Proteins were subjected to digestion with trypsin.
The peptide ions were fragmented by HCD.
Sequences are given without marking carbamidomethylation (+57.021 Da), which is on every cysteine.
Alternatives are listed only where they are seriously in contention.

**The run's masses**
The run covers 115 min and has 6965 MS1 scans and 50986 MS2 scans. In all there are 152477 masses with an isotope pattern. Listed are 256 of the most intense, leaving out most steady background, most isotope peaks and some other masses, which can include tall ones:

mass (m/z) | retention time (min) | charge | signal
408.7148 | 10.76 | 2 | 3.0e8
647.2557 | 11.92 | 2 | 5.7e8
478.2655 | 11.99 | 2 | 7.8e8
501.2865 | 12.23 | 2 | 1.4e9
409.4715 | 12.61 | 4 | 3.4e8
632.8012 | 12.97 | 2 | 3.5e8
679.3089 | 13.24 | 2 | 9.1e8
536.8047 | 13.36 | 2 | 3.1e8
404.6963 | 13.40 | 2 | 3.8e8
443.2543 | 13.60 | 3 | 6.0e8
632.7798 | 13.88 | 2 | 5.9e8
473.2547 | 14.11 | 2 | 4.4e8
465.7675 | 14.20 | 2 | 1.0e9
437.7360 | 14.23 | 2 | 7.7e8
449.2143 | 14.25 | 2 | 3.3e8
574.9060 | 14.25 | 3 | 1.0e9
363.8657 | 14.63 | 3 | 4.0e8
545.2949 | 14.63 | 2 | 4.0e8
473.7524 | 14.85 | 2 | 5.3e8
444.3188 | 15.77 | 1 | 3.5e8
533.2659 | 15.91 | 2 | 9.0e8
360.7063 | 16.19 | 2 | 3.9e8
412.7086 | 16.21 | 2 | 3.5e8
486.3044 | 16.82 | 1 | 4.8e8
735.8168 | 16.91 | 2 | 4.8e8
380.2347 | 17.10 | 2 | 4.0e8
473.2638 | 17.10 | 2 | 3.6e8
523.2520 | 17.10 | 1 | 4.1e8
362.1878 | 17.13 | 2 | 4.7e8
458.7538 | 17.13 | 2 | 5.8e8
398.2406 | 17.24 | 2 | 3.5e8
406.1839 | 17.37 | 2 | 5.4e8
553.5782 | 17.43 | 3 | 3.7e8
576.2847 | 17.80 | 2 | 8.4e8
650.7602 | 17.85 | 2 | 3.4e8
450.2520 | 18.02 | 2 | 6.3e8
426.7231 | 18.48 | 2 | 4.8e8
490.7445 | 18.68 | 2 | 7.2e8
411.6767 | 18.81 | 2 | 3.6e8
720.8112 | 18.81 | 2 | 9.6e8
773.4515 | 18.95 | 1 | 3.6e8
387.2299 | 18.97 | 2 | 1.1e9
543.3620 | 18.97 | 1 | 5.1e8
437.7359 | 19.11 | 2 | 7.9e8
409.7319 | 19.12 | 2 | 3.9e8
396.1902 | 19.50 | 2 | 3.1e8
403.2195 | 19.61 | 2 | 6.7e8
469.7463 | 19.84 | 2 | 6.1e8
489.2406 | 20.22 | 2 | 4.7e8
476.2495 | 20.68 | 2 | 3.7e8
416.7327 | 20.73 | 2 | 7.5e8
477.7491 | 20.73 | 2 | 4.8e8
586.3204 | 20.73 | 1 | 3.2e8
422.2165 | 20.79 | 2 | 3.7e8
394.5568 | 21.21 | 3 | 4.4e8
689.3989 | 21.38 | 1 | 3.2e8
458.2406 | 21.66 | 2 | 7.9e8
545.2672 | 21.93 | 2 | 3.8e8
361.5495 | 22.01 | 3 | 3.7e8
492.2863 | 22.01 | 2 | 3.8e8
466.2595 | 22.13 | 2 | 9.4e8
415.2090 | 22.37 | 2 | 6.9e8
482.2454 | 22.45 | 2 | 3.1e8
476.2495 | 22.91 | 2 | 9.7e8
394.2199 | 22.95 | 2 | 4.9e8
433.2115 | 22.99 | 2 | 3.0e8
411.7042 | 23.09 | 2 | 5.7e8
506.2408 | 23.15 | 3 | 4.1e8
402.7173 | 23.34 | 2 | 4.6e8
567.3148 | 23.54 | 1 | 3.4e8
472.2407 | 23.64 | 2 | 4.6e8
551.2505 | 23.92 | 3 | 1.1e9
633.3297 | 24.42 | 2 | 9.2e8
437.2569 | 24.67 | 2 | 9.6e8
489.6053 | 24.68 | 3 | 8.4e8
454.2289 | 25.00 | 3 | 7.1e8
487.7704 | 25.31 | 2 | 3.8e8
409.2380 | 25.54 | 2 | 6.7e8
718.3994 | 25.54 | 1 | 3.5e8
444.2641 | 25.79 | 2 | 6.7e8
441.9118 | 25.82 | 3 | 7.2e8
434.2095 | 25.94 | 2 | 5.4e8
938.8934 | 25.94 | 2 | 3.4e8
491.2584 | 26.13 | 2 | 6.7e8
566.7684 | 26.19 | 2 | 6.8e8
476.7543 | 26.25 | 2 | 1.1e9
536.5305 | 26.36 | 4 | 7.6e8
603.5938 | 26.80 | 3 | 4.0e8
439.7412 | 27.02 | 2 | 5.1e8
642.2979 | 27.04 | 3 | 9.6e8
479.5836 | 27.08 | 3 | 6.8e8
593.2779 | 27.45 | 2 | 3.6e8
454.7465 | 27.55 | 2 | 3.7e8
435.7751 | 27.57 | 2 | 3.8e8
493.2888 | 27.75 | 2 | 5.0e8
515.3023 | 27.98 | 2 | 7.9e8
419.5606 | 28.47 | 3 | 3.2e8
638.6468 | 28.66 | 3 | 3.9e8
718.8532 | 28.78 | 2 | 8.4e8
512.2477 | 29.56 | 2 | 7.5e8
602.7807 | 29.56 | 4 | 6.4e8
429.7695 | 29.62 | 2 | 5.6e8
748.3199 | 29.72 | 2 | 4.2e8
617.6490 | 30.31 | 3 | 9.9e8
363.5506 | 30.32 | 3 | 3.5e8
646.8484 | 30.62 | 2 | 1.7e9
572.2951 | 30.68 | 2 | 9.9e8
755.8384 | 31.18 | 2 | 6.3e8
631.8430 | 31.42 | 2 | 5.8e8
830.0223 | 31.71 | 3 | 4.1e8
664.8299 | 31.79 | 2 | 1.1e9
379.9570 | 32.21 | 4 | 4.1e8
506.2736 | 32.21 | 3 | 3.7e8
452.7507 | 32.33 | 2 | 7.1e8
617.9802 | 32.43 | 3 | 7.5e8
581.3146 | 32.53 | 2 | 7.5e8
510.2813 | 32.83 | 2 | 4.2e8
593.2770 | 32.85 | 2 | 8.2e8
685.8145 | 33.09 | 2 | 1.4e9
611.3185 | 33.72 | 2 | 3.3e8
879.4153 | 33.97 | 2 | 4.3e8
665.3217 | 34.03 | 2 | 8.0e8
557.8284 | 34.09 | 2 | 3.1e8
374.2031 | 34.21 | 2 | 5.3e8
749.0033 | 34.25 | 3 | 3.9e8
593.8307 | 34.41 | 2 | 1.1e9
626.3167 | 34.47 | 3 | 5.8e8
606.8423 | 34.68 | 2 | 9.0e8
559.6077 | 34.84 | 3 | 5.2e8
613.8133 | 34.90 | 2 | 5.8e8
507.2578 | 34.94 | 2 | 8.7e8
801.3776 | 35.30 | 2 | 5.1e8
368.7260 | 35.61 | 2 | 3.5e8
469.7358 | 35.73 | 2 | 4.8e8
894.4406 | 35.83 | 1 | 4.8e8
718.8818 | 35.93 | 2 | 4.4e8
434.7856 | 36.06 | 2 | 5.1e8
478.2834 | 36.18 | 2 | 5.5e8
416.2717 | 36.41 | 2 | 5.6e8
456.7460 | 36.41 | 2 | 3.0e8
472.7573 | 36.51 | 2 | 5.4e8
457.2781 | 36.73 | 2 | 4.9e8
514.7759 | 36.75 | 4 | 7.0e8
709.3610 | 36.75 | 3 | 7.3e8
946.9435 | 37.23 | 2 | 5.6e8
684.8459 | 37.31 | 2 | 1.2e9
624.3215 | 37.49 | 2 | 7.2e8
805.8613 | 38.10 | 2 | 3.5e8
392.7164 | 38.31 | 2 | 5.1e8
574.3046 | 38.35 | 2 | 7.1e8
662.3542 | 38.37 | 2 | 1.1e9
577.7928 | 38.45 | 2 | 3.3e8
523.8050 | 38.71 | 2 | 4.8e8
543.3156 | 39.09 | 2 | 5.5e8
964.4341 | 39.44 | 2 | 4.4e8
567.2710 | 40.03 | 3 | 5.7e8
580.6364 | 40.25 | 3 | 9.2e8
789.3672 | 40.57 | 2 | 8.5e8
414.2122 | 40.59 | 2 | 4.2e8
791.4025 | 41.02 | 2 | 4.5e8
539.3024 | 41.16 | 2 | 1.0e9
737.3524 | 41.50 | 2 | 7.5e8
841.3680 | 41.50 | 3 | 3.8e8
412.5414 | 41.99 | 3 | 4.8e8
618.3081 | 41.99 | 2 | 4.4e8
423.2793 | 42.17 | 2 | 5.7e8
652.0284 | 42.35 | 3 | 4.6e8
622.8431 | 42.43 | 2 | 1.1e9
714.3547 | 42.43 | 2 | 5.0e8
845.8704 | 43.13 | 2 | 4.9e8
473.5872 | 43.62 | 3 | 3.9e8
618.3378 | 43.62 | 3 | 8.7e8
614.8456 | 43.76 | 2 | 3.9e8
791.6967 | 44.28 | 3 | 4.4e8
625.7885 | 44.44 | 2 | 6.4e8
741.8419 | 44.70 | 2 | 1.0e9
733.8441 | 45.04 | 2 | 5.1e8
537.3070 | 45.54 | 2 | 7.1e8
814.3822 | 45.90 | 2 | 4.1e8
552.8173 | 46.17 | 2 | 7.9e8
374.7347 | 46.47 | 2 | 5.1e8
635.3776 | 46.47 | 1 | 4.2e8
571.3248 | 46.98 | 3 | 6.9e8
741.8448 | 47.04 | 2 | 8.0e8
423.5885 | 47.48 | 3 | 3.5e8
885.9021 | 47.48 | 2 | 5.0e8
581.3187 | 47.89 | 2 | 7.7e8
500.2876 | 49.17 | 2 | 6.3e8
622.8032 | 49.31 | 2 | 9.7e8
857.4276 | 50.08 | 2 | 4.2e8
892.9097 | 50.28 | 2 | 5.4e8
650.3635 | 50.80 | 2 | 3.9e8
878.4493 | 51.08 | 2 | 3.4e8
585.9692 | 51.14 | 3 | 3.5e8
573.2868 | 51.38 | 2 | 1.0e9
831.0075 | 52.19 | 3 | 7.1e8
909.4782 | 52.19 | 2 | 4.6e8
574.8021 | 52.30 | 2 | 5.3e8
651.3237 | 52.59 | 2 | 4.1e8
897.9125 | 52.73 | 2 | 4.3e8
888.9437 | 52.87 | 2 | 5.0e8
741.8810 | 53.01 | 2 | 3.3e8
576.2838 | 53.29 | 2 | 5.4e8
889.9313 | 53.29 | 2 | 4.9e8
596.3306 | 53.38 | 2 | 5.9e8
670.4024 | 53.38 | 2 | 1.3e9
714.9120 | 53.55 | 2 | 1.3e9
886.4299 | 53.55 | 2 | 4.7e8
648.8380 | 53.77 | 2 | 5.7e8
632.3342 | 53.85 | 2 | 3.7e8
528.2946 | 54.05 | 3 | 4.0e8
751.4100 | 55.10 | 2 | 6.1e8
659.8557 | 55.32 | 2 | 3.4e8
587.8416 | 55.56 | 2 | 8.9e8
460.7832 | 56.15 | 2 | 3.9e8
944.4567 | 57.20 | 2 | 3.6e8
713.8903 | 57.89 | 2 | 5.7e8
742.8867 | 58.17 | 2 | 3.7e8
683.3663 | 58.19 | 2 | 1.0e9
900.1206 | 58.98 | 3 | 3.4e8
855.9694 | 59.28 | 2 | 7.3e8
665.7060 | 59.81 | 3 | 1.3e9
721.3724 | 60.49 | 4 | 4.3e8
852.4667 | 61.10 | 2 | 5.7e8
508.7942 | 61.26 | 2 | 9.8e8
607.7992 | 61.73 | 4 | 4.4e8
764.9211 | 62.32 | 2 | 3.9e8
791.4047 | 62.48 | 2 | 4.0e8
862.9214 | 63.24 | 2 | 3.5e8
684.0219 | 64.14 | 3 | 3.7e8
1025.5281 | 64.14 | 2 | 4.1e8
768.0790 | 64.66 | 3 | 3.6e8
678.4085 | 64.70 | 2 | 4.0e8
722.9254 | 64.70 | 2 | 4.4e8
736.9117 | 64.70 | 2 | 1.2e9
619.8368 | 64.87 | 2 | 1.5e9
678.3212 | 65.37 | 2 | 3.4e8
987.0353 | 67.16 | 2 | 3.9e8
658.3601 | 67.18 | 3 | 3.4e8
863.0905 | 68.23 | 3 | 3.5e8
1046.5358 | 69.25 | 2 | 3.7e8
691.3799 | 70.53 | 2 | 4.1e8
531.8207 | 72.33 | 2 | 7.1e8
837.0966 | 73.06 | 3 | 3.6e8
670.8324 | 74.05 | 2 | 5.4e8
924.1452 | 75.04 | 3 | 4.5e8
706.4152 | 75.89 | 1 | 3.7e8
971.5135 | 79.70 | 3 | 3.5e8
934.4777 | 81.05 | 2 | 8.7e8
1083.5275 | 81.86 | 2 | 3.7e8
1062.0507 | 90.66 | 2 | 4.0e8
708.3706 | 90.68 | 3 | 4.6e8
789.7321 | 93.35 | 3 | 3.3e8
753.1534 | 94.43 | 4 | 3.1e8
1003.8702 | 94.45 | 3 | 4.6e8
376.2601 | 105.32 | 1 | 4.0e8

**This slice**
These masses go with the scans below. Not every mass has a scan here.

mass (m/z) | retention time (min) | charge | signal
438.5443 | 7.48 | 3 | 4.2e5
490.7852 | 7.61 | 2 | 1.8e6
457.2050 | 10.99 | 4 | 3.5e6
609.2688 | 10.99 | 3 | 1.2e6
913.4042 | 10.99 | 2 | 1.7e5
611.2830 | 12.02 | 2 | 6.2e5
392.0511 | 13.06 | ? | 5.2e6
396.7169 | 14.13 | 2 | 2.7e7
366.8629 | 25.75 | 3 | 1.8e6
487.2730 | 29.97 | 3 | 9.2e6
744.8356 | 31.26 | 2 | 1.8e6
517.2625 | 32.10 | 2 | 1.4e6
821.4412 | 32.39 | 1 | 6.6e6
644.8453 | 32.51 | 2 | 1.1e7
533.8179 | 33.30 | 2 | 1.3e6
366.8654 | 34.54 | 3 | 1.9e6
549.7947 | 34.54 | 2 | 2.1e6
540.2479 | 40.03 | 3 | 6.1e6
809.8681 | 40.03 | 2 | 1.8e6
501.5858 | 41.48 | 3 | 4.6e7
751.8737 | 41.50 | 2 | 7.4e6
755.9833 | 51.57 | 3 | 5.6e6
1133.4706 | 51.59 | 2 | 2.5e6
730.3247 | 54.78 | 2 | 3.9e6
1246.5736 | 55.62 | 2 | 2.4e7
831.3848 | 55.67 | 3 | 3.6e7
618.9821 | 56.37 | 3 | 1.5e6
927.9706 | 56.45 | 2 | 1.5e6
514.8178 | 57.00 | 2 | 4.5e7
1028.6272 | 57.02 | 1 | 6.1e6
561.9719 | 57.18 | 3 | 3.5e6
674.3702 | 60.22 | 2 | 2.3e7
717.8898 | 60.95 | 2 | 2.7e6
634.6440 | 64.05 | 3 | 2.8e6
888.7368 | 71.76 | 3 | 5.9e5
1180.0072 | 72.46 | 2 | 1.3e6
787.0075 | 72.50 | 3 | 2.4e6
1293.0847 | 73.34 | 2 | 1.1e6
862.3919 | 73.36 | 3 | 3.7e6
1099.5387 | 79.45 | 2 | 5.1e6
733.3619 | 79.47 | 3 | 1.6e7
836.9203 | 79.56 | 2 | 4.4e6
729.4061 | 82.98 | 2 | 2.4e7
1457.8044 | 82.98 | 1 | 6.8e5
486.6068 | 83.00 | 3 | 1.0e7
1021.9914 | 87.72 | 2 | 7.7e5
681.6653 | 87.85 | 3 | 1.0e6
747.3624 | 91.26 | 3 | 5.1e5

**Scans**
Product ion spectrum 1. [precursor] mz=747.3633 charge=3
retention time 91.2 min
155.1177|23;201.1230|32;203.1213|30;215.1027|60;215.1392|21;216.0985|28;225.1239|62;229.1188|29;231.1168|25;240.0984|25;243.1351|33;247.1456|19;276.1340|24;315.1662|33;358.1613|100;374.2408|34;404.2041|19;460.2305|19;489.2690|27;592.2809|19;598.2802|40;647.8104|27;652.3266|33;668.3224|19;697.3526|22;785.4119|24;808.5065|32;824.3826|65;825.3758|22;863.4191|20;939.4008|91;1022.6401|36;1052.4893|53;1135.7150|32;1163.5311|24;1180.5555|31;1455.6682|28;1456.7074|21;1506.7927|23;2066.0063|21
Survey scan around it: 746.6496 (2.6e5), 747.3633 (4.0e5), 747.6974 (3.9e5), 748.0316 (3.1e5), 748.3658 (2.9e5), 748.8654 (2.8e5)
Identified fragments: int DL-CO at 201.12; int VD at 215.10; a2 at 215.14; int TN at 216.10; b2-H2O at 225.12; int DL at 229.12; b2 at 243.14; int VF at 247.15; int FQ at 276.13; int TNV at 315.17; b3 at 358.16; y3 at 374.24; y4 at 489.27; y5 at 652.33; b6-H2O at 668.32; b7 at 785.41; y7 at 824.38; y8 at 939.40; y9 at 1052.49; y10-NH3 at 1163.53; y10 at 1180.56; y12 at 1455.67; b13-NH3 at 1456.71
Sequence: [Acetyl]-TVDLTNVFQQIDGDYDNLK [99%]

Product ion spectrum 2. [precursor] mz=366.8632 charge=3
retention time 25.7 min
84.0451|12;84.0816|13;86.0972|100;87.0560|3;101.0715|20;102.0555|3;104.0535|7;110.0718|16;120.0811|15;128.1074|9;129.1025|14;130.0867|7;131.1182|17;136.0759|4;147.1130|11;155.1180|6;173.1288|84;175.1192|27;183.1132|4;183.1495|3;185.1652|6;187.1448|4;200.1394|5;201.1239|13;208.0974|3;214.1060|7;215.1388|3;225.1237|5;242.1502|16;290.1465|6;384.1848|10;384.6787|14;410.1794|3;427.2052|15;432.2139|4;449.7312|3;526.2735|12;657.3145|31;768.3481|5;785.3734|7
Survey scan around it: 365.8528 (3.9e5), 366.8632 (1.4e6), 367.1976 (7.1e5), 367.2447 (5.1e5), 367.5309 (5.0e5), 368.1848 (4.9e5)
Identified fragments: immonium Q-NH3 at 84.05; immonium L/I at 86.10; immonium Q at 101.07; immonium M at 104.05; immonium H at 110.07; a2 at 173.13; y1 at 175.12; b2-H2O at 183.11; b2 at 201.12; y3^2+ at 214.11; int LQ at 242.15; y2 at 290.15; y6-H2O^2+ at 384.18; y6-NH3^2+ at 384.68; y3-NH3 at 410.18; y3 at 427.21; y7^2+ at 449.73; y4 at 526.27; y5 at 657.31; y6-NH3 at 768.35; y6 at 785.37
Sequence: TVLQMVHDR [99%]

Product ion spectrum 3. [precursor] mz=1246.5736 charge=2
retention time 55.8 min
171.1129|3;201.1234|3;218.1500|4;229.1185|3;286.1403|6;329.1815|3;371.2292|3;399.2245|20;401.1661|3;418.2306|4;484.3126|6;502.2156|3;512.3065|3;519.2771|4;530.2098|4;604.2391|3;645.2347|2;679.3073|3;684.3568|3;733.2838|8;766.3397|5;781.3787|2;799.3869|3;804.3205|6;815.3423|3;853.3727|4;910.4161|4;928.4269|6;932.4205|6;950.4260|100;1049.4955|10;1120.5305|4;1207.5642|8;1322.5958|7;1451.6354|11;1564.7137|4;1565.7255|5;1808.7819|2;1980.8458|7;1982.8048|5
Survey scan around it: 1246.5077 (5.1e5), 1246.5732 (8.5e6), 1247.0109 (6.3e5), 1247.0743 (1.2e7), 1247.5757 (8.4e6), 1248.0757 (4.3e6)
Identified fragments: b2 at 171.11; y2-NH3 at 201.12; y2 at 218.15; int LD at 229.12; int GLD at 286.14; y3-H2O at 329.18; a4 at 371.23; b4 at 399.22; int DIGD at 401.17; y4 at 418.23; a5 at 484.31; b5 at 512.31; y5 at 519.28; int PSSCTA at 604.24; y6 at 679.31; b7 at 684.36; y7 at 766.34; b8-H2O at 781.38; b8 at 799.39; y8 at 853.37; b9-H2O at 910.42; b9 at 928.43; y9-H2O at 932.42; y9 at 950.43; y10 at 1049.50; y11 at 1120.53; y12 at 1207.56; y13 at 1322.60; y14 at 1451.64; y15 at 1564.71; y15 M+1 at 1565.73; y17 at 1808.78; y19 at 1980.85
Sequence: LGLDIGDDEIEDSAVPSSCTAEAK [98%]

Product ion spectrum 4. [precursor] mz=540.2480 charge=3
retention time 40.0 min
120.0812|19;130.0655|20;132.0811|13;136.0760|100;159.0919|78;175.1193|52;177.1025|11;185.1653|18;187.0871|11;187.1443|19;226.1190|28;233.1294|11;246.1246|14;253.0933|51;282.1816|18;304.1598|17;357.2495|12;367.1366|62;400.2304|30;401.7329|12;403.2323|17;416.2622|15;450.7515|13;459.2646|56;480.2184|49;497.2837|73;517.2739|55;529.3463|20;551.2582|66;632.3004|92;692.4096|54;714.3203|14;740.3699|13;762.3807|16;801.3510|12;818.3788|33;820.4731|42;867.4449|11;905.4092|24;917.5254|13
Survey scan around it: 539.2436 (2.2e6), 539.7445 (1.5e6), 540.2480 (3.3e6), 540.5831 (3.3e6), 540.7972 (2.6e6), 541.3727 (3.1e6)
Identified fragments: immonium Y at 136.08; immonium W at 159.09; y1 at 175.12; b2 at 253.09; y2 at 304.16; b3 at 367.14; y3 at 403.23; b4 at 480.22; y4 at 517.27; b5 at 551.26; y5 at 632.30; b6 at 714.32; b7 at 801.35; y6 at 818.38; y7 at 905.41
Sequence: DHNIAYSWDNVER [99%]
Probable co-eluting peptide: YPQYLAGIR (2+), giving y4 at 416.26; y5 at 529.35; y6 at 692.41; y7 at 820.47; y8 at 917.53

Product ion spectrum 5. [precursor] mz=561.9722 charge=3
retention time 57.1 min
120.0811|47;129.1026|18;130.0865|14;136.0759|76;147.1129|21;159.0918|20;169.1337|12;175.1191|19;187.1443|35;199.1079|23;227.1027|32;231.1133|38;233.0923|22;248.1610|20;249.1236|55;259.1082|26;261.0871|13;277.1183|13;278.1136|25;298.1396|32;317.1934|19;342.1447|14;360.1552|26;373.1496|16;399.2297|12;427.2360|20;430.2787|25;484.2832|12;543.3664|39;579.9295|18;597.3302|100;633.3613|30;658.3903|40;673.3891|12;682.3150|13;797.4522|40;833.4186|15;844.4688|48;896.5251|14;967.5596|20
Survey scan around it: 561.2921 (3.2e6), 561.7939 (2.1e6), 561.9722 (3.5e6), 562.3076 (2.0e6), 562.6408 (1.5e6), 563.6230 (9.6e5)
Identified fragments: immonium F at 120.08; y1-H2O at 129.10; y1-NH3 at 130.09; y1 at 147.11; y2 at 248.16; a2 at 249.12; b2-H2O at 259.11; b2 at 277.12; int PEA at 298.14; b3-H2O at 360.16; y7^2+ at 399.23; y9^2+ at 484.28; y11^2+ at 597.33; y7 at 797.45; y8 at 896.53; y9 at 967.56
Sequence: EFTIPEAVHEGLLTK [99%]

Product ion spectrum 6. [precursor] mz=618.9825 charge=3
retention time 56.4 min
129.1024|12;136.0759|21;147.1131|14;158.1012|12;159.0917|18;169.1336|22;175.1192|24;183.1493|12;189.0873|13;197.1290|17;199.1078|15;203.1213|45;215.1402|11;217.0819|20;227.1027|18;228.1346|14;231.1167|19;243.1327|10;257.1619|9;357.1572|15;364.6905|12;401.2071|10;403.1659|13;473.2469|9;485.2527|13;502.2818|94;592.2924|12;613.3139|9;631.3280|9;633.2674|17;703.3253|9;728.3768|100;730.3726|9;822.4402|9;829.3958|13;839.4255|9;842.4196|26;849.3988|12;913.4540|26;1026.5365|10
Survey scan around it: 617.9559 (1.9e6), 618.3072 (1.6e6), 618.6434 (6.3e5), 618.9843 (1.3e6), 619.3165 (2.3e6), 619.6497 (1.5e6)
Identified fragments: int PV-CO at 169.13; y1 at 175.12; int PV at 197.13; int PE-CO at 199.11; y3^2+ at 203.12; int PE at 227.10; b2 at 231.12; y4-NH3^2+ at 243.13; y2-NH3 at 257.16; int CPV at 357.16; y6^2+ at 364.69; int LEC at 403.17; b4 at 473.25; y4-NH3 at 485.25; y4 at 502.28; precursor-NH3^3+ at 613.31; y5 at 631.33; b5 at 633.27; y6 at 728.38; b7 at 829.40; y7 at 842.42; y8 at 913.45; y9 at 1026.54
Sequence: MVLECPVLANPEPMVR [99%]

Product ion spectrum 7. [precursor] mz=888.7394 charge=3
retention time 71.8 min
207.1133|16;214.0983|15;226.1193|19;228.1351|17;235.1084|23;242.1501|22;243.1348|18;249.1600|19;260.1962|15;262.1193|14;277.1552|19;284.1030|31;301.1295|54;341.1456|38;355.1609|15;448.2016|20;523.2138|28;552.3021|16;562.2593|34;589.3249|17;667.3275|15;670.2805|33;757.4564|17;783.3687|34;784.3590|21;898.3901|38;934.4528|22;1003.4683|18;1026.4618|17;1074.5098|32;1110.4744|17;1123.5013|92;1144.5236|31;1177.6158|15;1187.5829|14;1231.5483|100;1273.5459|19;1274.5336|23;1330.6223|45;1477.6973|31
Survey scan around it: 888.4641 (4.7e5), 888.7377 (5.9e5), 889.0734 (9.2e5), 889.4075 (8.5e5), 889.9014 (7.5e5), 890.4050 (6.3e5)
Identified fragments: a2 at 249.16; b2 at 277.16; int PQD at 341.15; y4 at 523.21; y9^2+ at 562.26; y5 at 670.28; y6 at 783.37; y7 at 898.39; b8 at 934.45; y8 at 1026.46; y9 at 1123.50
Sequence: LYVANCNVLESDYPQDLFMCGR [90%]
Probable co-eluting peptide: WNFVSSENFDEYLK (2+), giving y2 at 260.20; b2 at 301.13; b3 at 448.20; y4 at 552.30; y9 at 1144.52; y10 at 1231.55; y11 at 1330.62; y12 at 1477.70

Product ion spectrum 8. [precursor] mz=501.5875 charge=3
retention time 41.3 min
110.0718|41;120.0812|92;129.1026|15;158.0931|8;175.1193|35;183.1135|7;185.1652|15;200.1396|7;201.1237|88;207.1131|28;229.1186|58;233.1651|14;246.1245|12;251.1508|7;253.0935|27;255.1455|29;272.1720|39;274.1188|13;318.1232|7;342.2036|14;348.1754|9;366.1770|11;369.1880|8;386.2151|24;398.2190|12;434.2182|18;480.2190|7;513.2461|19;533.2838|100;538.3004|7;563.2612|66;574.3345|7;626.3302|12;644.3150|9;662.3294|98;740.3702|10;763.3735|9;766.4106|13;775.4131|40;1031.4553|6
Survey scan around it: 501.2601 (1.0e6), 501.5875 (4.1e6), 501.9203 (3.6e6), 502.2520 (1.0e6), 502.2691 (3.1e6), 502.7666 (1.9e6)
Identified fragments: immonium H at 110.07; immonium F at 120.08; y1-NH3 at 158.09; y1 at 175.12; int DL-CO at 201.12; int DL at 229.12; a2 at 233.17; int LH at 251.15; int HD at 253.09; y2-NH3 at 255.15; y2 at 272.17; int LHD at 366.18; y3-NH3 at 369.19; y3 at 386.22; b3 at 398.22; int HDLN at 480.22; b4 at 513.25; y4 at 533.28; b5 at 626.33; y5-H2O at 644.32; y5 at 662.33; b6 at 740.37; y6 at 763.37
Sequence: FLHDLNTEFNPR [99%]

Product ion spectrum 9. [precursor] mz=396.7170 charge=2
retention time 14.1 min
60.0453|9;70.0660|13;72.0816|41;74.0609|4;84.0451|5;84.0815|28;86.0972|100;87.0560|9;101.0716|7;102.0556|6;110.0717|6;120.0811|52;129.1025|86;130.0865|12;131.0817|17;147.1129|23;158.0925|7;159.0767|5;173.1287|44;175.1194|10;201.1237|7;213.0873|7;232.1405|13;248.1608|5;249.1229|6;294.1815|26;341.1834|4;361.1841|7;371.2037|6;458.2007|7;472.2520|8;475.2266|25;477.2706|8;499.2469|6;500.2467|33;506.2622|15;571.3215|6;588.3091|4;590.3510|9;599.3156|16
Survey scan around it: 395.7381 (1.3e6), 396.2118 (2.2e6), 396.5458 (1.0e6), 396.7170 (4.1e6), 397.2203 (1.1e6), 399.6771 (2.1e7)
Identified fragments: a1 at 60.05; immonium P at 70.07; immonium K-NH3 at 84.08; immonium F at 120.08; y1-H2O at 129.10; y1-NH3 at 130.09; a2 at 131.08; y1 at 147.11; b2 at 159.08; y2 at 294.18; int KPD at 341.18; b5 at 499.25; y4 at 506.26
Sequence: SAKPDFK [95%]

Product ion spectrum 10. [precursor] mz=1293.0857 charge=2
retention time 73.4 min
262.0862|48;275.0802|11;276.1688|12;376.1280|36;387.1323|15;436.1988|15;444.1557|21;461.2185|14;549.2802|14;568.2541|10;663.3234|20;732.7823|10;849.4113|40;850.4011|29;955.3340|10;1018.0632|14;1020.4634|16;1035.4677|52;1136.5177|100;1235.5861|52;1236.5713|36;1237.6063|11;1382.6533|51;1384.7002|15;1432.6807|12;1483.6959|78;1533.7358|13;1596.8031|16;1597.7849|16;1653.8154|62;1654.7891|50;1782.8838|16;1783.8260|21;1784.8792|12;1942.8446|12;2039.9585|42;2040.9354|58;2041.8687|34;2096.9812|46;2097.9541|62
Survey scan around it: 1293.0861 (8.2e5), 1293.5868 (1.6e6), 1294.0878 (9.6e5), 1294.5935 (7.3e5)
Identified fragments: b2 at 262.09; int CN at 275.08; y2 at 276.17; b3 at 376.13; int PCE at 387.13; y3 at 436.20; int GPCE at 444.16; y4 at 549.28; y5 at 663.32; y6 at 849.41; y17^2+ at 1020.46; y8 at 1035.47; y9 at 1136.52; y10 at 1235.59; y11 at 1382.65; y12 at 1483.70; y13 at 1596.80; y14 at 1653.82; y16 at 1942.84; y17 at 2039.96; y18 at 2096.98
Sequence: TCNLGPCEGLTFVTGEWNLCTR [99%]

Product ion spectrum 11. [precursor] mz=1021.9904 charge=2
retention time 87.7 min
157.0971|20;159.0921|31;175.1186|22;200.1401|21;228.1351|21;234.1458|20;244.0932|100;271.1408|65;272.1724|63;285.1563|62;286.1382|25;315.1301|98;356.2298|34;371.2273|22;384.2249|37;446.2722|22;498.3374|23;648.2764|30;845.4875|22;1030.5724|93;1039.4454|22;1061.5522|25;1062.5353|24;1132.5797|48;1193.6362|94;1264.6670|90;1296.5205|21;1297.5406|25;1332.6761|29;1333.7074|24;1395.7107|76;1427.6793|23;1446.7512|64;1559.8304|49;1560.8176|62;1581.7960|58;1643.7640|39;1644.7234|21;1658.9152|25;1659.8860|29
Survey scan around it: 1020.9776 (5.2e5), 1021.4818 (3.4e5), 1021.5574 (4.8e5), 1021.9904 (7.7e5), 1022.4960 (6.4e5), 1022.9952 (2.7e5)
Identified fragments: immonium W at 159.09; y1 at 175.12; b2 at 244.09; y2 at 272.17; b3 at 315.13; y4 at 498.34; b5 at 648.28; y7 at 845.49; y9 at 1030.57; y10 at 1193.64; y11 at 1264.67; y12 at 1395.71; y13 at 1581.80
Sequence: DQAFWMAYGQAFEIIPR [90%]

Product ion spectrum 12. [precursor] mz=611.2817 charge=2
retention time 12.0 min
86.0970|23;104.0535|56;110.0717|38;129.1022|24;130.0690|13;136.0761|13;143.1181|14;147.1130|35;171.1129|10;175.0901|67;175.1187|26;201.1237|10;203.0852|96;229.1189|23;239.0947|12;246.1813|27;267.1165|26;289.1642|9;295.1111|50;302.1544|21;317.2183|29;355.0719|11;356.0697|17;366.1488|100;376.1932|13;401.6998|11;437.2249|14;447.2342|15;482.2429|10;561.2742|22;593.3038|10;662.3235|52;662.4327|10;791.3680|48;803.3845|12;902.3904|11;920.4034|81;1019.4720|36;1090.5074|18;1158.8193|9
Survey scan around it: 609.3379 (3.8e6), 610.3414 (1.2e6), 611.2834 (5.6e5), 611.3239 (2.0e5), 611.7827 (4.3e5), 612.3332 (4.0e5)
Identified fragments: immonium M at 104.05; int AV-CO at 143.12; int AV at 171.11; a2 at 175.09; y1 at 175.12; int VE-CO at 201.12; b2 at 203.09; int VE at 229.12; y2 at 289.16; b3 at 302.15; y3 at 376.19; y4 at 447.23; y5 at 561.27; y6 at 662.32; y7 at 791.37; y8-H2O at 902.39; y8 at 920.40; y9 at 1019.47; y10 at 1090.51
Sequence: MAVEETNASNR [99%]

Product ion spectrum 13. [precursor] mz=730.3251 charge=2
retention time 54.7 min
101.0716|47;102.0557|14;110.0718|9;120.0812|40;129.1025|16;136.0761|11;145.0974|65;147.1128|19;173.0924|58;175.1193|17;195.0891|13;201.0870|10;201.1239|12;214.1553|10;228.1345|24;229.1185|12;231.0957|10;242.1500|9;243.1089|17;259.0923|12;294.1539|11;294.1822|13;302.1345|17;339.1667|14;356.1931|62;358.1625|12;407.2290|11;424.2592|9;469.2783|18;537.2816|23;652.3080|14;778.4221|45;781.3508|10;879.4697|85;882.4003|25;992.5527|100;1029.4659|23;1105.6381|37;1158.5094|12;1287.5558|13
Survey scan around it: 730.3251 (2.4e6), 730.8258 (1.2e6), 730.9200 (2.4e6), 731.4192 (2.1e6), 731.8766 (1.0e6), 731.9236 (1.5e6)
Identified fragments: immonium E at 102.06; immonium F at 120.08; y1-H2O at 129.10; a2 at 145.10; y1 at 147.11; b2 at 173.09; y2 at 294.18; b3 at 302.13; y4 at 537.28; y5 at 652.31; y6 at 781.35; y7 at 882.40; y8 at 1029.47; y9 at 1158.51; y10 at 1287.56
Sequence: TAEEFTEDGWFK [99%]
Probable co-eluting peptide: LNQIITGFQSAIR (2+), giving y1 at 175.12; b2 at 228.13; b3 at 356.19; b4 at 469.28; y7 at 778.42; y8 at 879.47; y9 at 992.55; y10 at 1105.64

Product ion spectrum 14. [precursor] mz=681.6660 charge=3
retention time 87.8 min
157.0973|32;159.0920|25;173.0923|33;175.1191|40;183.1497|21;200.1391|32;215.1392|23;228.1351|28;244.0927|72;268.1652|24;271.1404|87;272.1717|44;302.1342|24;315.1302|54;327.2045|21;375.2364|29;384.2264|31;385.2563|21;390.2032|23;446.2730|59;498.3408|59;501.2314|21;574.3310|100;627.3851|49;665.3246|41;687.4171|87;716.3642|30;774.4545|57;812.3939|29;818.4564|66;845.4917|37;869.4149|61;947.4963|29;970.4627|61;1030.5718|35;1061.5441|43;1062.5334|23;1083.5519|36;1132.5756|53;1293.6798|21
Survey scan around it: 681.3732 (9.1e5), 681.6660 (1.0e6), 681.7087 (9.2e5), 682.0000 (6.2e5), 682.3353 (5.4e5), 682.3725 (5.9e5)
The same neutral mass as scan 11, at another charge and at about the same time. Shared peaks include that scan's b2, b3, y1, y2, y4, y7 and y9.
Identified fragments: immonium W at 159.09; y1 at 175.12; b2 at 244.09; y2 at 272.17; b3 at 315.13; y3 at 385.26; int FEI at 390.20; y4 at 498.34; y5 at 627.39; y6 at 774.45; y7 at 845.49; y9 at 1030.57
Sequence: DQAFWMAYGQAFEIIPR [99%]
Probable co-eluting peptide: GVNIVLNSLANEMLQASLR (3+), giving b2 at 157.10; b3 at 271.14; y3 at 375.24; b4 at 384.23; y4 at 446.27; y5 at 574.33; y6 at 687.42; y7 at 818.46; y8 at 947.50; y9 at 1061.54; y10 at 1132.58

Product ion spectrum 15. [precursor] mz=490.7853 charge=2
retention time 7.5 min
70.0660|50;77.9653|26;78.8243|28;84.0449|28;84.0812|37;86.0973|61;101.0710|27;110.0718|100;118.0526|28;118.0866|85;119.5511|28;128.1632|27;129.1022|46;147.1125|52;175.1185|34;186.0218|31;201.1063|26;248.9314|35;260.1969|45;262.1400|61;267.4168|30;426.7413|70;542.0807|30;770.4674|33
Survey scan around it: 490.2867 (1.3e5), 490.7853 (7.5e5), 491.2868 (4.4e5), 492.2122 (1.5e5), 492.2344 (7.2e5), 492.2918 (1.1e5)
Identified fragments: -
Sequence: no reliable match

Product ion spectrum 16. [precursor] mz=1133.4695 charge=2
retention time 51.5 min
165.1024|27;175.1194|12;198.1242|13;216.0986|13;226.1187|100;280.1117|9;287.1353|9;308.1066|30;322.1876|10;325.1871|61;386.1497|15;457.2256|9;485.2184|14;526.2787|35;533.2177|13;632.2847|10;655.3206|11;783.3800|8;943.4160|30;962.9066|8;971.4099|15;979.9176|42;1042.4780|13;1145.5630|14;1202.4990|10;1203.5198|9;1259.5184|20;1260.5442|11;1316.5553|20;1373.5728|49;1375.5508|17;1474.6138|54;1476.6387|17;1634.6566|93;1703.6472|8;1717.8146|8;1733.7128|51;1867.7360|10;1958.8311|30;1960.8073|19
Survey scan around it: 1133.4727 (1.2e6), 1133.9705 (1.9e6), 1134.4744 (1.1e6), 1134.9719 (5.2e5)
Identified fragments: y1 at 175.12; int PQ-CO at 198.12; int TGG at 216.10; int PQ at 226.12; a2 at 280.11; b2 at 308.11; y2 at 322.19; int PQV at 325.19; int CPQ at 386.15; int CPQV at 485.22; y4 at 526.28; b4 at 533.22; b5 at 632.28; y5 at 655.32; y6 at 783.38; y7 at 943.42; y17-NH3^2+ at 971.41; y17^2+ at 979.92; y8 at 1042.48; y9 at 1202.50; y10 at 1259.52; y11 at 1316.56; y12 at 1373.57; y13 at 1474.61; y14 at 1634.66; y15 at 1733.71; y17 at 1958.83
Sequence: FCPQVCTGGGCVCQEGFFR [99%]

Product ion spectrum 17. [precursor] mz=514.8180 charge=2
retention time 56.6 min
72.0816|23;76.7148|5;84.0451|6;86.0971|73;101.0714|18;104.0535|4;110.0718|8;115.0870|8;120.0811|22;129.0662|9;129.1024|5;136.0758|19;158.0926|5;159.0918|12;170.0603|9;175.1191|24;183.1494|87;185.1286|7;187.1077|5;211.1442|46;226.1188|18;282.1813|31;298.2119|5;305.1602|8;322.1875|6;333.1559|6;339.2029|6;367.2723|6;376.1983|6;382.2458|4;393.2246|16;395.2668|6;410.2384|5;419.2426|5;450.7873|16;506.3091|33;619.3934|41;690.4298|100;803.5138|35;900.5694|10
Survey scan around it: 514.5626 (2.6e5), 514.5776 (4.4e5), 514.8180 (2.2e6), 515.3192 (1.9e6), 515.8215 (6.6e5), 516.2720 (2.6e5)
Identified fragments: immonium L/I at 86.10; a2 at 101.07; immonium F at 120.08; b2 at 129.07; y1-NH3 at 158.09; y1 at 175.12; int PL-CO at 183.15; int LA at 185.13; int PL at 211.14; b3 at 226.12; int APL at 282.18; int LAI at 298.21; y2-NH3 at 305.16; y2 at 322.19; b4 at 339.20; y3-NH3 at 376.20; a5 at 382.25; y3 at 393.22; int PLAI at 395.27; b5 at 410.24; y8^2+ at 450.79; y4 at 506.31; y5 at 619.39; y6 at 690.43; y7 at 803.51; y8 at 900.57
Sequence: GAPLAIIAFR [99%]

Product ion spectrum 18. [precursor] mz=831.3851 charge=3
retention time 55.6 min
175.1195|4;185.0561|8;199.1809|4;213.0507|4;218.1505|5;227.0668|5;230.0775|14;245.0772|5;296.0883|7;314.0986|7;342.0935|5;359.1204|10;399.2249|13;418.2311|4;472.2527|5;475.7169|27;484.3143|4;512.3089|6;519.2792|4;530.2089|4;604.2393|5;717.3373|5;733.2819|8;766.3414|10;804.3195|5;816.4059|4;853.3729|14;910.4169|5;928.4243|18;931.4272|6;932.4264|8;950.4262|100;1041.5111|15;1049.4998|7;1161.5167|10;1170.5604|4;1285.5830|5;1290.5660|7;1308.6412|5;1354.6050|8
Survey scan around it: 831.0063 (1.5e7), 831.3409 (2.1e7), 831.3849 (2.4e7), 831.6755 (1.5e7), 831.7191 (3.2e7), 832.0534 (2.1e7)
The same neutral mass as scan 3, in a different charge state and at about the same time. Recurring here: that scan's b9, y2, y4, y5, y7, y8, y9 and y10.
Identified fragments: y2 at 218.15; int DE-H2O at 227.07; int DE at 245.08; b4 at 399.22; y4 at 418.23; y9^2+ at 475.72; a5 at 484.31; b5 at 512.31; y5 at 519.28; int PSSCTA at 604.24; y7 at 766.34; y8 at 853.37; b9-H2O at 910.42; b9 at 928.42; y9 at 950.43; b10 at 1041.51; y10 at 1049.50; y22^2+ at 1161.52; b11 at 1170.56; b12 at 1285.58; b13-H2O at 1354.61
Sequence: LGLDIGDDEIEDSAVPSSCTAEAK [99%]
Probable co-eluting peptide: DNEFMTADNYETEDVEEFHR (3+), giving y1 at 175.12; b2 at 230.08; b3 at 359.12; y5 at 717.34; y6 at 816.41; y7 at 931.43; y10 at 1290.57

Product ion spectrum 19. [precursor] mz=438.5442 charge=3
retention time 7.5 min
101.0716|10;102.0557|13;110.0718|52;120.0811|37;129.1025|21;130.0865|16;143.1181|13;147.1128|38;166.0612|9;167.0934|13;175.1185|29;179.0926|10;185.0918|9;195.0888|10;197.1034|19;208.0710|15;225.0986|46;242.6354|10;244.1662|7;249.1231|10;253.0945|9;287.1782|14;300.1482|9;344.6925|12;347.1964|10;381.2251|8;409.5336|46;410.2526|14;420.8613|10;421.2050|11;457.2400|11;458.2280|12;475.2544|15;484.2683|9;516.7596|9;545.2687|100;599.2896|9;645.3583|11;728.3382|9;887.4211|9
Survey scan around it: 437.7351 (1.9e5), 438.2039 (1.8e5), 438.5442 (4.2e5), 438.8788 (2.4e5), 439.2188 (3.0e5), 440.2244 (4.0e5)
Identified fragments: immonium Q at 101.07; immonium E at 102.06; immonium H at 110.07; y1 at 175.12; a2 at 197.10; b2 at 225.10; y4^2+ at 287.18; y5^2+ at 344.69; y10^3+ at 409.53; y8^2+ at 516.76; y9^2+ at 545.27; y7-NH3 at 887.42
Sequence: SHGQSEDRLER [98%]

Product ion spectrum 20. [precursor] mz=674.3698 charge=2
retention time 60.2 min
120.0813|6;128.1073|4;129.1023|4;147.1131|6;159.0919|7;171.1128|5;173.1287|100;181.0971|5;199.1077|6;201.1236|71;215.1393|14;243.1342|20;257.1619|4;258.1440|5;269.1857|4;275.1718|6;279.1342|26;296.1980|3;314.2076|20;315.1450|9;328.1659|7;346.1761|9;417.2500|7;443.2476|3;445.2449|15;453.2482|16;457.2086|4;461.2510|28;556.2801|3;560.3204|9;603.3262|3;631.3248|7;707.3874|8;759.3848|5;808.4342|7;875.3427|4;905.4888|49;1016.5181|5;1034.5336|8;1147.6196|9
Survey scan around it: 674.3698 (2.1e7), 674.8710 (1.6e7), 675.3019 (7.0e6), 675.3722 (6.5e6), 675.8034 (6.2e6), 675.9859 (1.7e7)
Identified fragments: immonium F at 120.08; y1-H2O at 129.10; y1 at 147.11; immonium W at 159.09; int PT-CO at 171.11; a2 at 173.13; int PT-H2O at 181.10; int PT at 199.11; b2 at 201.12; int LE-CO at 215.14; int LE at 243.13; y2-H2O at 257.16; y2-NH3 at 258.14; y2 at 275.17; b3-H2O at 296.20; b3 at 314.21; int WQ at 315.15; int PTF-H2O at 328.17; int PTF at 346.18; b4 at 443.25; int PTFV at 445.24; y7^2+ at 453.25; y3 at 461.25; y4 at 560.32; int PTFVW at 631.32; y5 at 707.39; int PTFVWQ at 759.38; y6 at 808.43; y7 at 905.49; y8-H2O at 1016.52; y8 at 1034.53; y9 at 1147.62
Sequence: SILEPTFVWQK [99%]

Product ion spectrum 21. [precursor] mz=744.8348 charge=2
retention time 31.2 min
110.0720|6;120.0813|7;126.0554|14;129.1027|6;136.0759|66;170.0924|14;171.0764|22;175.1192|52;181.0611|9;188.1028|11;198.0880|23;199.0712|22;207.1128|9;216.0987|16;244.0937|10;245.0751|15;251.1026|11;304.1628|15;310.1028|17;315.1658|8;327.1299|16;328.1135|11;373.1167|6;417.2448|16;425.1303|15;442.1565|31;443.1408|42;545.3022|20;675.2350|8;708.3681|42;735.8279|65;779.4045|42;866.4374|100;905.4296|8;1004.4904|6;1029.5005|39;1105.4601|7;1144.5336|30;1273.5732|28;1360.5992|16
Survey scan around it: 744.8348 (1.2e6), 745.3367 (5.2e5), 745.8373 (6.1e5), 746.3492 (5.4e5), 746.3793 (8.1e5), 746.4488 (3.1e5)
Identified fragments: immonium Y at 136.08; y1 at 175.12; a2 at 188.10; b2-H2O at 198.09; b2-NH3 at 199.07; b2 at 216.10; int ED at 245.08; int YS at 251.10; y2 at 304.16; b3-H2O at 327.13; b3-NH3 at 328.11; y3 at 417.24; b4-H2O at 442.16; b4-NH3 at 443.14; y4 at 545.30; y5 at 708.37; precursor-H2O^2+ at 735.83; y6 at 779.40; y7 at 866.44; y8 at 1029.50; y9 at 1144.53; y10 at 1273.57; y11 at 1360.60
Sequence: QSEDYSAYQIER [99%]

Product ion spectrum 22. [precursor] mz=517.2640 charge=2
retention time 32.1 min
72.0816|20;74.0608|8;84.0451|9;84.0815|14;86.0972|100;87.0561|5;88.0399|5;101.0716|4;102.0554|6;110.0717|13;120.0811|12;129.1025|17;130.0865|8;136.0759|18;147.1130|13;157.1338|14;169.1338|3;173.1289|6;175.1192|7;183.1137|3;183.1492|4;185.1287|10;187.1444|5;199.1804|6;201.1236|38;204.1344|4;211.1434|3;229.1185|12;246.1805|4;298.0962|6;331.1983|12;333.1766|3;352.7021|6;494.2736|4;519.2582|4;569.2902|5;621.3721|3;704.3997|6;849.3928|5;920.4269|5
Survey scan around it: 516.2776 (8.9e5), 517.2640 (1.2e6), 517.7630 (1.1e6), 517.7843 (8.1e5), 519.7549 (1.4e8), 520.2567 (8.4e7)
Identified fragments: immonium E-H2O at 84.05; immonium K-NH3 at 84.08; immonium L/I at 86.10; immonium E at 102.06; y1-H2O at 129.10; y1-NH3 at 130.09; y1 at 147.11; a2 at 157.13; b2 at 185.13; y2 at 204.13; y3 at 333.18; y4 at 519.26; y8 at 849.39; y9 at 920.43
Sequence: IAGAMAWEGK [99%]

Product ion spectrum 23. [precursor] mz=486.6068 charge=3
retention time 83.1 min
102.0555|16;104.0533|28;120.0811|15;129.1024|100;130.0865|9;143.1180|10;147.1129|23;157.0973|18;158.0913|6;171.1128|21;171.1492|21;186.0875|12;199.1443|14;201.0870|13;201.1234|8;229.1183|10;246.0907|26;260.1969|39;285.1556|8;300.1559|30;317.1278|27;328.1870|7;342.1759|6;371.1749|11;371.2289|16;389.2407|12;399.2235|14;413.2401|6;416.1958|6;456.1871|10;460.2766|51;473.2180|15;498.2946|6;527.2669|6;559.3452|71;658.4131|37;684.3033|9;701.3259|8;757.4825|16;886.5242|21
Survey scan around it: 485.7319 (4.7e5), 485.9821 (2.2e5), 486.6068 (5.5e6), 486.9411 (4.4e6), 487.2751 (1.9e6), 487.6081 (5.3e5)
Identified fragments: immonium E at 102.06; immonium M at 104.05; a2 at 129.10; y1-NH3 at 130.09; int AV-CO at 143.12; y1 at 147.11; b2 at 157.10; int NA-CO at 158.09; int AV at 171.11; int VV-CO at 171.15; int NA at 186.09; int VV at 199.14; int AE at 201.09; int VE-CO at 201.12; int VE at 229.12; int MN at 246.09; y2 at 260.20; int NAV at 285.16; int AVE at 300.16; int MNA at 317.13; int VEV at 328.19; y3-H2O at 371.23; y3 at 389.24; int AVEV at 399.22; int VAEL at 413.24; int VMNA at 416.20; b5-NH3 at 456.19; y4 at 460.28; b5 at 473.22; y5 at 559.35; y6 at 658.41; b7-NH3 at 684.30; b7 at 701.33; y7 at 757.48; y8 at 886.52
Sequence: GVMNAVEVVVAELK [99%]

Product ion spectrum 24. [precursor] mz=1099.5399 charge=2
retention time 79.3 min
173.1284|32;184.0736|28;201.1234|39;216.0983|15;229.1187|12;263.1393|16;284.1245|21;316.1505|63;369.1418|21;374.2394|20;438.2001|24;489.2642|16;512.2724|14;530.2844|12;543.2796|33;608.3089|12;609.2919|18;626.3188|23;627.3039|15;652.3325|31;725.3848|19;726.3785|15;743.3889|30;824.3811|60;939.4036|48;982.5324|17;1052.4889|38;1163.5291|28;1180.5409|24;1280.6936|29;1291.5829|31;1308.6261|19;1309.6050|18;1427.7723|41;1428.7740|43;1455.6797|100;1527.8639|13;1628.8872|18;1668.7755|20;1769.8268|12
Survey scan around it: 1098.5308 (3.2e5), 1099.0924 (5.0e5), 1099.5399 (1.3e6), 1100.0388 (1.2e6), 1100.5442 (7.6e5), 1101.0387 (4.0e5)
Against scan 1, this peptide measures about 42.00 Da lighter. The peaks in common include that scan's y3, y4, y5, y7, y8, y9, y10 and y12. Shifted by that mass: that scan's b3 to 316.15.
Identified fragments: a2 at 173.13; b2 at 201.12; int TN at 216.10; int DL at 229.12; b3 at 316.15; y3 at 374.24; y4 at 489.26; b5-H2O at 512.27; b5 at 530.28; b6-H2O at 626.32; b6-NH3 at 627.30; y5 at 652.33; b7-H2O at 725.38; b7-NH3 at 726.38; b7 at 743.39; y7 at 824.38; y8 at 939.40; y9 at 1052.49; y10-NH3 at 1163.53; y10 at 1180.54; y11-NH3 at 1291.58; y11 at 1308.63; y12 at 1455.68; y14 at 1668.78; y15 at 1769.83
Sequence: TVDLTNVFQQIDGDYDNLK [99%]

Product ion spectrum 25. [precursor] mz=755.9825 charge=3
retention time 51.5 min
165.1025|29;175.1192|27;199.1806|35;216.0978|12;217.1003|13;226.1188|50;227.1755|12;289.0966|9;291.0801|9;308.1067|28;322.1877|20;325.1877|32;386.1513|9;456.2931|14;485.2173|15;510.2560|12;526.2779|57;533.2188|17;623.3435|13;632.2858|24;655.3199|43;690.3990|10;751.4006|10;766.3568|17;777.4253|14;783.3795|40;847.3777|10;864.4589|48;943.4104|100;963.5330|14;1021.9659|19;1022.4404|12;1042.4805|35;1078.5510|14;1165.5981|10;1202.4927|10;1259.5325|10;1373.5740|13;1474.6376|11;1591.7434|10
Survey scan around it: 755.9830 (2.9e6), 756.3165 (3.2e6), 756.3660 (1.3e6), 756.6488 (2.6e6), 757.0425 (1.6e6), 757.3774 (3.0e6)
Same neutral mass as scan 16, in a different charge state and at about the same time. The peaks in common include that scan's y2, y4, y5, y6, y7, y8, y10 and y12.
Identified fragments: y1 at 175.12; int TGG at 216.10; int PQ at 226.12; int CQ at 289.10; b2 at 308.11; y2 at 322.19; int PQV at 325.19; int CPQ at 386.15; int CPQV at 485.22; y4 at 526.28; b4 at 533.22; b5 at 632.29; y5 at 655.32; y6-NH3 at 766.36; y6 at 783.38; y7 at 943.41; y8 at 1042.48; y10 at 1259.53; y12 at 1373.57
Sequence: FCPQVCTGGGCVCQEGFFR [99%]

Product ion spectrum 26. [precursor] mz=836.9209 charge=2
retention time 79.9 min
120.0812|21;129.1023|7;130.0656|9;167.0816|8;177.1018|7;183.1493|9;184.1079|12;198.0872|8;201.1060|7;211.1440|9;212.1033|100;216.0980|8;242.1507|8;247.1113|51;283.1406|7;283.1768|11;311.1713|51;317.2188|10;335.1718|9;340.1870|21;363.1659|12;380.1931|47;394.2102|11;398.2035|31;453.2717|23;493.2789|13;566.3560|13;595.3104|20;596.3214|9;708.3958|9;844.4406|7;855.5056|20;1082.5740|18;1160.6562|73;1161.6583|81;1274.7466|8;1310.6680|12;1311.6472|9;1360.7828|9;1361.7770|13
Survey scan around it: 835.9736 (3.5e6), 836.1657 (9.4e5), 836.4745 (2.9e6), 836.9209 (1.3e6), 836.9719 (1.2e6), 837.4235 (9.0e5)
Identified fragments: immonium F at 120.08; y1-H2O at 129.10; b3-H2O at 198.09; b3 at 216.10; a4 at 335.17; b4 at 363.17; y9 at 1082.57; y11 at 1310.67
Sequence: ASGFPMPVFCFIATK [60%]

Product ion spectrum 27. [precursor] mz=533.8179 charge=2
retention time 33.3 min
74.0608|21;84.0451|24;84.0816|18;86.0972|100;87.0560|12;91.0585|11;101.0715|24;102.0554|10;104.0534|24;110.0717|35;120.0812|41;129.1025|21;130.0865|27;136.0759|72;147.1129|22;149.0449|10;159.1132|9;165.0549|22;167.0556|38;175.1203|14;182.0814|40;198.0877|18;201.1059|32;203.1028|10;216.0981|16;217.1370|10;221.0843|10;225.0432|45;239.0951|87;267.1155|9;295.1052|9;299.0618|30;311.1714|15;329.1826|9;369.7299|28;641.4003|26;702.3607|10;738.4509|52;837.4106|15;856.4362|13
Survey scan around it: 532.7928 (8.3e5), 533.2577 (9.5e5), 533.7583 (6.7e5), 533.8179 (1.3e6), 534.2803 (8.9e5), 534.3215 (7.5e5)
Identified fragments: immonium Q-NH3 at 84.05; immonium K-NH3 at 84.08; immonium L/I at 86.10; a1 at 101.07; y1-H2O at 129.10; y1-NH3 at 130.09; y1 at 147.11; b2-H2O at 198.09; b2 at 216.10; b3-H2O at 311.17; b3 at 329.18; y7^2+ at 369.73; y6 at 641.40; y7 at 738.45
Sequence: QSLPPGIQVK [90%]

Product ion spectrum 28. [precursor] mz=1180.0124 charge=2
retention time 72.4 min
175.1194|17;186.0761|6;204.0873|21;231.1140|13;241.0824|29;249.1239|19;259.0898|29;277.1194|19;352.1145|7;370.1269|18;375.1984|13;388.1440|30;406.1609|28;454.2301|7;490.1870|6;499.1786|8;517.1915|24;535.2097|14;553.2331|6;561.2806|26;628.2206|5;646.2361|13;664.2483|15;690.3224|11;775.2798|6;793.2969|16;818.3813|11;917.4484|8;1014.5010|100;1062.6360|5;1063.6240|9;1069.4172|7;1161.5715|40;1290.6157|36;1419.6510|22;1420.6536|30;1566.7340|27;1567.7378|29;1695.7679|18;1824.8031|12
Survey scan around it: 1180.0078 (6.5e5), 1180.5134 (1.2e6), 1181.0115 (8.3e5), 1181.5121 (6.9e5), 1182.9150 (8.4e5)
Identified fragments: y1 at 175.12; a2 at 249.12; b2 at 277.12; y3 at 375.20; b3 at 406.16; int PVQE at 454.23; b4-H2O at 517.19; b4 at 535.21; int FEEF at 553.23; y4 at 561.28; b5-H2O at 646.24; b5 at 664.25; y5 at 690.32; b6-H2O at 775.28; b6 at 793.30; y6 at 818.38; y7 at 917.45; y8 at 1014.50; y9 at 1161.57; y10 at 1290.62; y11 at 1419.65; y11 M+1 at 1420.65; y12 at 1566.73; y12 M+1 at 1567.74; y13 at 1695.77; y14 at 1824.80
Sequence: EFEEEEFEEFPVQEWAER [99%]

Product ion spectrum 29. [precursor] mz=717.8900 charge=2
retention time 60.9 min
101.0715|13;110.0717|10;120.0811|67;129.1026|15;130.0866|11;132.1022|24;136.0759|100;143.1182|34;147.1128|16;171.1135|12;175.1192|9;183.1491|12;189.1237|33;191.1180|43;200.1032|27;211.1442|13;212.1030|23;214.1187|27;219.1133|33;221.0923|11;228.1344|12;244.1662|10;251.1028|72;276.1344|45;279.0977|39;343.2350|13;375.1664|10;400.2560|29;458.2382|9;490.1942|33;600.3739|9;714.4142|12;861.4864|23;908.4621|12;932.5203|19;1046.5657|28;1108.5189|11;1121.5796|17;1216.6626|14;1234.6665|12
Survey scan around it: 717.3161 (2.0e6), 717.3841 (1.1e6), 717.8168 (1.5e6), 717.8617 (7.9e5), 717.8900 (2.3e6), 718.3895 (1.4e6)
Identified fragments: immonium F at 120.08; y1-H2O at 129.10; y1-NH3 at 130.09; y1 at 147.11; a2 at 191.12; b2 at 219.11; b3 at 276.13; y3 at 343.24; y4 at 400.26; y6 at 600.37; y7 at 714.41; y8 at 861.49; y9 at 932.52; y10 at 1046.57; y12 at 1216.66
Sequence: AFGLNAFNSLGPVK [99%]

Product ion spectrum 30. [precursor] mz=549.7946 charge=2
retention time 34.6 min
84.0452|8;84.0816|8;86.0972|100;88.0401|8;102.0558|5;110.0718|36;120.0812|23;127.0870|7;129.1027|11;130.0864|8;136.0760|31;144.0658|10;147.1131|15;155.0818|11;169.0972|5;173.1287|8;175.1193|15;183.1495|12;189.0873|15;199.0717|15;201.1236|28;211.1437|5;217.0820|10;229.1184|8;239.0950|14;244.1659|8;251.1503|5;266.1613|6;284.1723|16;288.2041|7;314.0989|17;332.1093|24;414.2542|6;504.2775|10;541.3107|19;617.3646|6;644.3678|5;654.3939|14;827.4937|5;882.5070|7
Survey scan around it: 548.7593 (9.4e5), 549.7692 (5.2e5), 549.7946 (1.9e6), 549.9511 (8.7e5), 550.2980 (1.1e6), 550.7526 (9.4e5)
Identified fragments: immonium K-NH3 at 84.08; immonium L/I at 86.10; a1 at 88.04; immonium H at 110.07; y1-H2O at 129.10; y1-NH3 at 130.09; y1 at 147.11; int SI-CO at 173.13; a2 at 189.09; b2-H2O at 199.07; int SI at 201.12; b2 at 217.08; int DL at 229.12; int IH at 251.15; y2-H2O at 266.16; y2 at 284.17; b3-H2O at 314.10; b3 at 332.11; y5 at 541.31; y6 at 654.39; y8 at 882.51
Sequence: DTDLLGSIHK [99%]

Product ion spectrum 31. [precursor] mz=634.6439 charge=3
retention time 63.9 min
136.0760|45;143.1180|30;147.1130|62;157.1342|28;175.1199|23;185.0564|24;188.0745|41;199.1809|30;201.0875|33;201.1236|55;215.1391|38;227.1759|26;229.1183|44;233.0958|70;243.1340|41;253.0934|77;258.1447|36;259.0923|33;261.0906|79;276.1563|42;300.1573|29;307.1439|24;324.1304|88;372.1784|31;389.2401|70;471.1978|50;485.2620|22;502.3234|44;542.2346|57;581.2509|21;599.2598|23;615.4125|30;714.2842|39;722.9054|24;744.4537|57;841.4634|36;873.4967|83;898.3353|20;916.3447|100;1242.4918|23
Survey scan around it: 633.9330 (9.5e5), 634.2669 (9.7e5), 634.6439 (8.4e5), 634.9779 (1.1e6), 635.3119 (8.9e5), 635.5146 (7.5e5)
Identified fragments: y1 at 147.11; int II-CO at 199.18; int DL-CO at 201.12; int LE-CO at 215.14; int II at 227.18; int DL at 229.12; int LE at 243.13; b2 at 253.09; y2-H2O at 258.14; int EE at 259.09; y2 at 276.16; b3 at 324.13; int LEE at 372.18; y3 at 389.24; b4 at 471.20; int LEEI at 485.26; y4 at 502.32; b5 at 542.23; b6-H2O at 581.25; b6 at 599.26; y5 at 615.41; b7 at 714.28; y6 at 744.45; y7 at 873.50; b9-H2O at 898.34; b9 at 916.34
Sequence: DHAFAGDSDLEEIILEK [99%]

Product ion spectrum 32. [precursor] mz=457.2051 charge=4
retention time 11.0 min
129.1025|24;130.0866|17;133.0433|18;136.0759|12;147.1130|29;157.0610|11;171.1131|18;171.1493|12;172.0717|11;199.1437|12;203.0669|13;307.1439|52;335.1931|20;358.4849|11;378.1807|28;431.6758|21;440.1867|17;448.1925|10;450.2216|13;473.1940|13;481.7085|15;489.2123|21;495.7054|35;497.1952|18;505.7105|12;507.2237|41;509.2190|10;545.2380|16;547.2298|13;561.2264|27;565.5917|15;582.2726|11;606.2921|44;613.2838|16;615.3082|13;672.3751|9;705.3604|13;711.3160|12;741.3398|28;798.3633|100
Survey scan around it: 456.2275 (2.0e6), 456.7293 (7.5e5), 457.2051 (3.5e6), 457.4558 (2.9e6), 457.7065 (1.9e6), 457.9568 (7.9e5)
Identified fragments: y1-H2O at 129.10; y1-NH3 at 130.09; immonium C(cam) at 133.04; y1 at 147.11; y2 at 307.14; y3 at 378.18; y4-H2O at 489.21; b9^2+ at 497.20; y4 at 507.22; b10^2+ at 561.23; y15^3+ at 565.59; y5 at 606.29; y6 at 705.36
Sequence: MGNEHATHDQVVEACK [99%]
Probable co-eluting peptide: IGGAYDSTK (2+), giving b2 at 171.11; y3 at 335.19; y4 at 450.22; y5 at 613.28; y7 at 741.34; y8 at 798.36

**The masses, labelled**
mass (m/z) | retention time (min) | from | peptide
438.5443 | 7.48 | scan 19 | SHGQSEDRLER
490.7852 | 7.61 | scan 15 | unlabelled
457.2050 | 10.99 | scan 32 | MGNEHATHDQVVEACK
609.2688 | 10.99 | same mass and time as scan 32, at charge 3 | MGNEHATHDQVVEACK
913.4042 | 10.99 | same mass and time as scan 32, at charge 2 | MGNEHATHDQVVEACK
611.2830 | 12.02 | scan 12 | MAVEETNASNR
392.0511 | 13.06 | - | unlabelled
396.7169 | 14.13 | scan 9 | SAKPDFK
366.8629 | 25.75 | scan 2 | TVLQMVHDR
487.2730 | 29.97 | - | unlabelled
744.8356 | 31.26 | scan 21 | QSEDYSAYQIER
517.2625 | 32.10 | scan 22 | IAGAMAWEGK
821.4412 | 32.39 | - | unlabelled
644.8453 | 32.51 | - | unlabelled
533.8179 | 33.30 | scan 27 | QSLPPGIQVK
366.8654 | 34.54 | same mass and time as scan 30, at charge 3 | DTDLLGSIHK
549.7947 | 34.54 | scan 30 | DTDLLGSIHK
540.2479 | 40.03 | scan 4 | DHNIAYSWDNVER
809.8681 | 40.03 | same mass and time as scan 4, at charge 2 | DHNIAYSWDNVER
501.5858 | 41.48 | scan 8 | FLHDLNTEFNPR
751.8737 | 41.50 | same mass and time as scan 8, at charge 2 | FLHDLNTEFNPR
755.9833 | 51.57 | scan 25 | FCPQVCTGGGCVCQEGFFR
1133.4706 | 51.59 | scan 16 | FCPQVCTGGGCVCQEGFFR
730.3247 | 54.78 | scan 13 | TAEEFTEDGWFK
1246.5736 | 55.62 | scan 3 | LGLDIGDDEIEDSAVPSSCTAEAK
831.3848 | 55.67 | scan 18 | LGLDIGDDEIEDSAVPSSCTAEAK
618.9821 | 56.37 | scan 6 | MVLECPVLANPEPMVR
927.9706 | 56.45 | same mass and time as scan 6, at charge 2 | MVLECPVLANPEPMVR
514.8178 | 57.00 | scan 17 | GAPLAIIAFR
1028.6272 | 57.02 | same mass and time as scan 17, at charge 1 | GAPLAIIAFR
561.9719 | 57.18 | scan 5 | EFTIPEAVHEGLLTK
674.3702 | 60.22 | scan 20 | SILEPTFVWQK
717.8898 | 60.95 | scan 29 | AFGLNAFNSLGPVK
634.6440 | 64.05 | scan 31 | DHAFAGDSDLEEIILEK
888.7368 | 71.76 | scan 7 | LYVANCNVLESDYPQDLFMCGR
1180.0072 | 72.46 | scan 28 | EFEEEEFEEFPVQEWAER
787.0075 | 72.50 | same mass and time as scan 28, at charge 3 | EFEEEEFEEFPVQEWAER
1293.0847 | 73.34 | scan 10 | TCNLGPCEGLTFVTGEWNLCTR
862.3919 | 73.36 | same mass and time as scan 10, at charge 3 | TCNLGPCEGLTFVTGEWNLCTR
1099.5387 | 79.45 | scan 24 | TVDLTNVFQQIDGDYDNLK
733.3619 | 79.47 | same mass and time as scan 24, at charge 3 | TVDLTNVFQQIDGDYDNLK
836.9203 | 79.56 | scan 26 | ASGFPMPVFCFIATK (uncertain)
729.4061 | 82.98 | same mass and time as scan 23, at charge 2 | GVMNAVEVVVAELK
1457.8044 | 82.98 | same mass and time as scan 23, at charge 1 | GVMNAVEVVVAELK
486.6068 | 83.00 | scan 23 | GVMNAVEVVVAELK
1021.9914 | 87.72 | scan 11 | DQAFWMAYGQAFEIIPR
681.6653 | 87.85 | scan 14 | DQAFWMAYGQAFEIIPR
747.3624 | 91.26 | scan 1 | [Acetyl]-TVDLTNVFQQIDGDYDNLK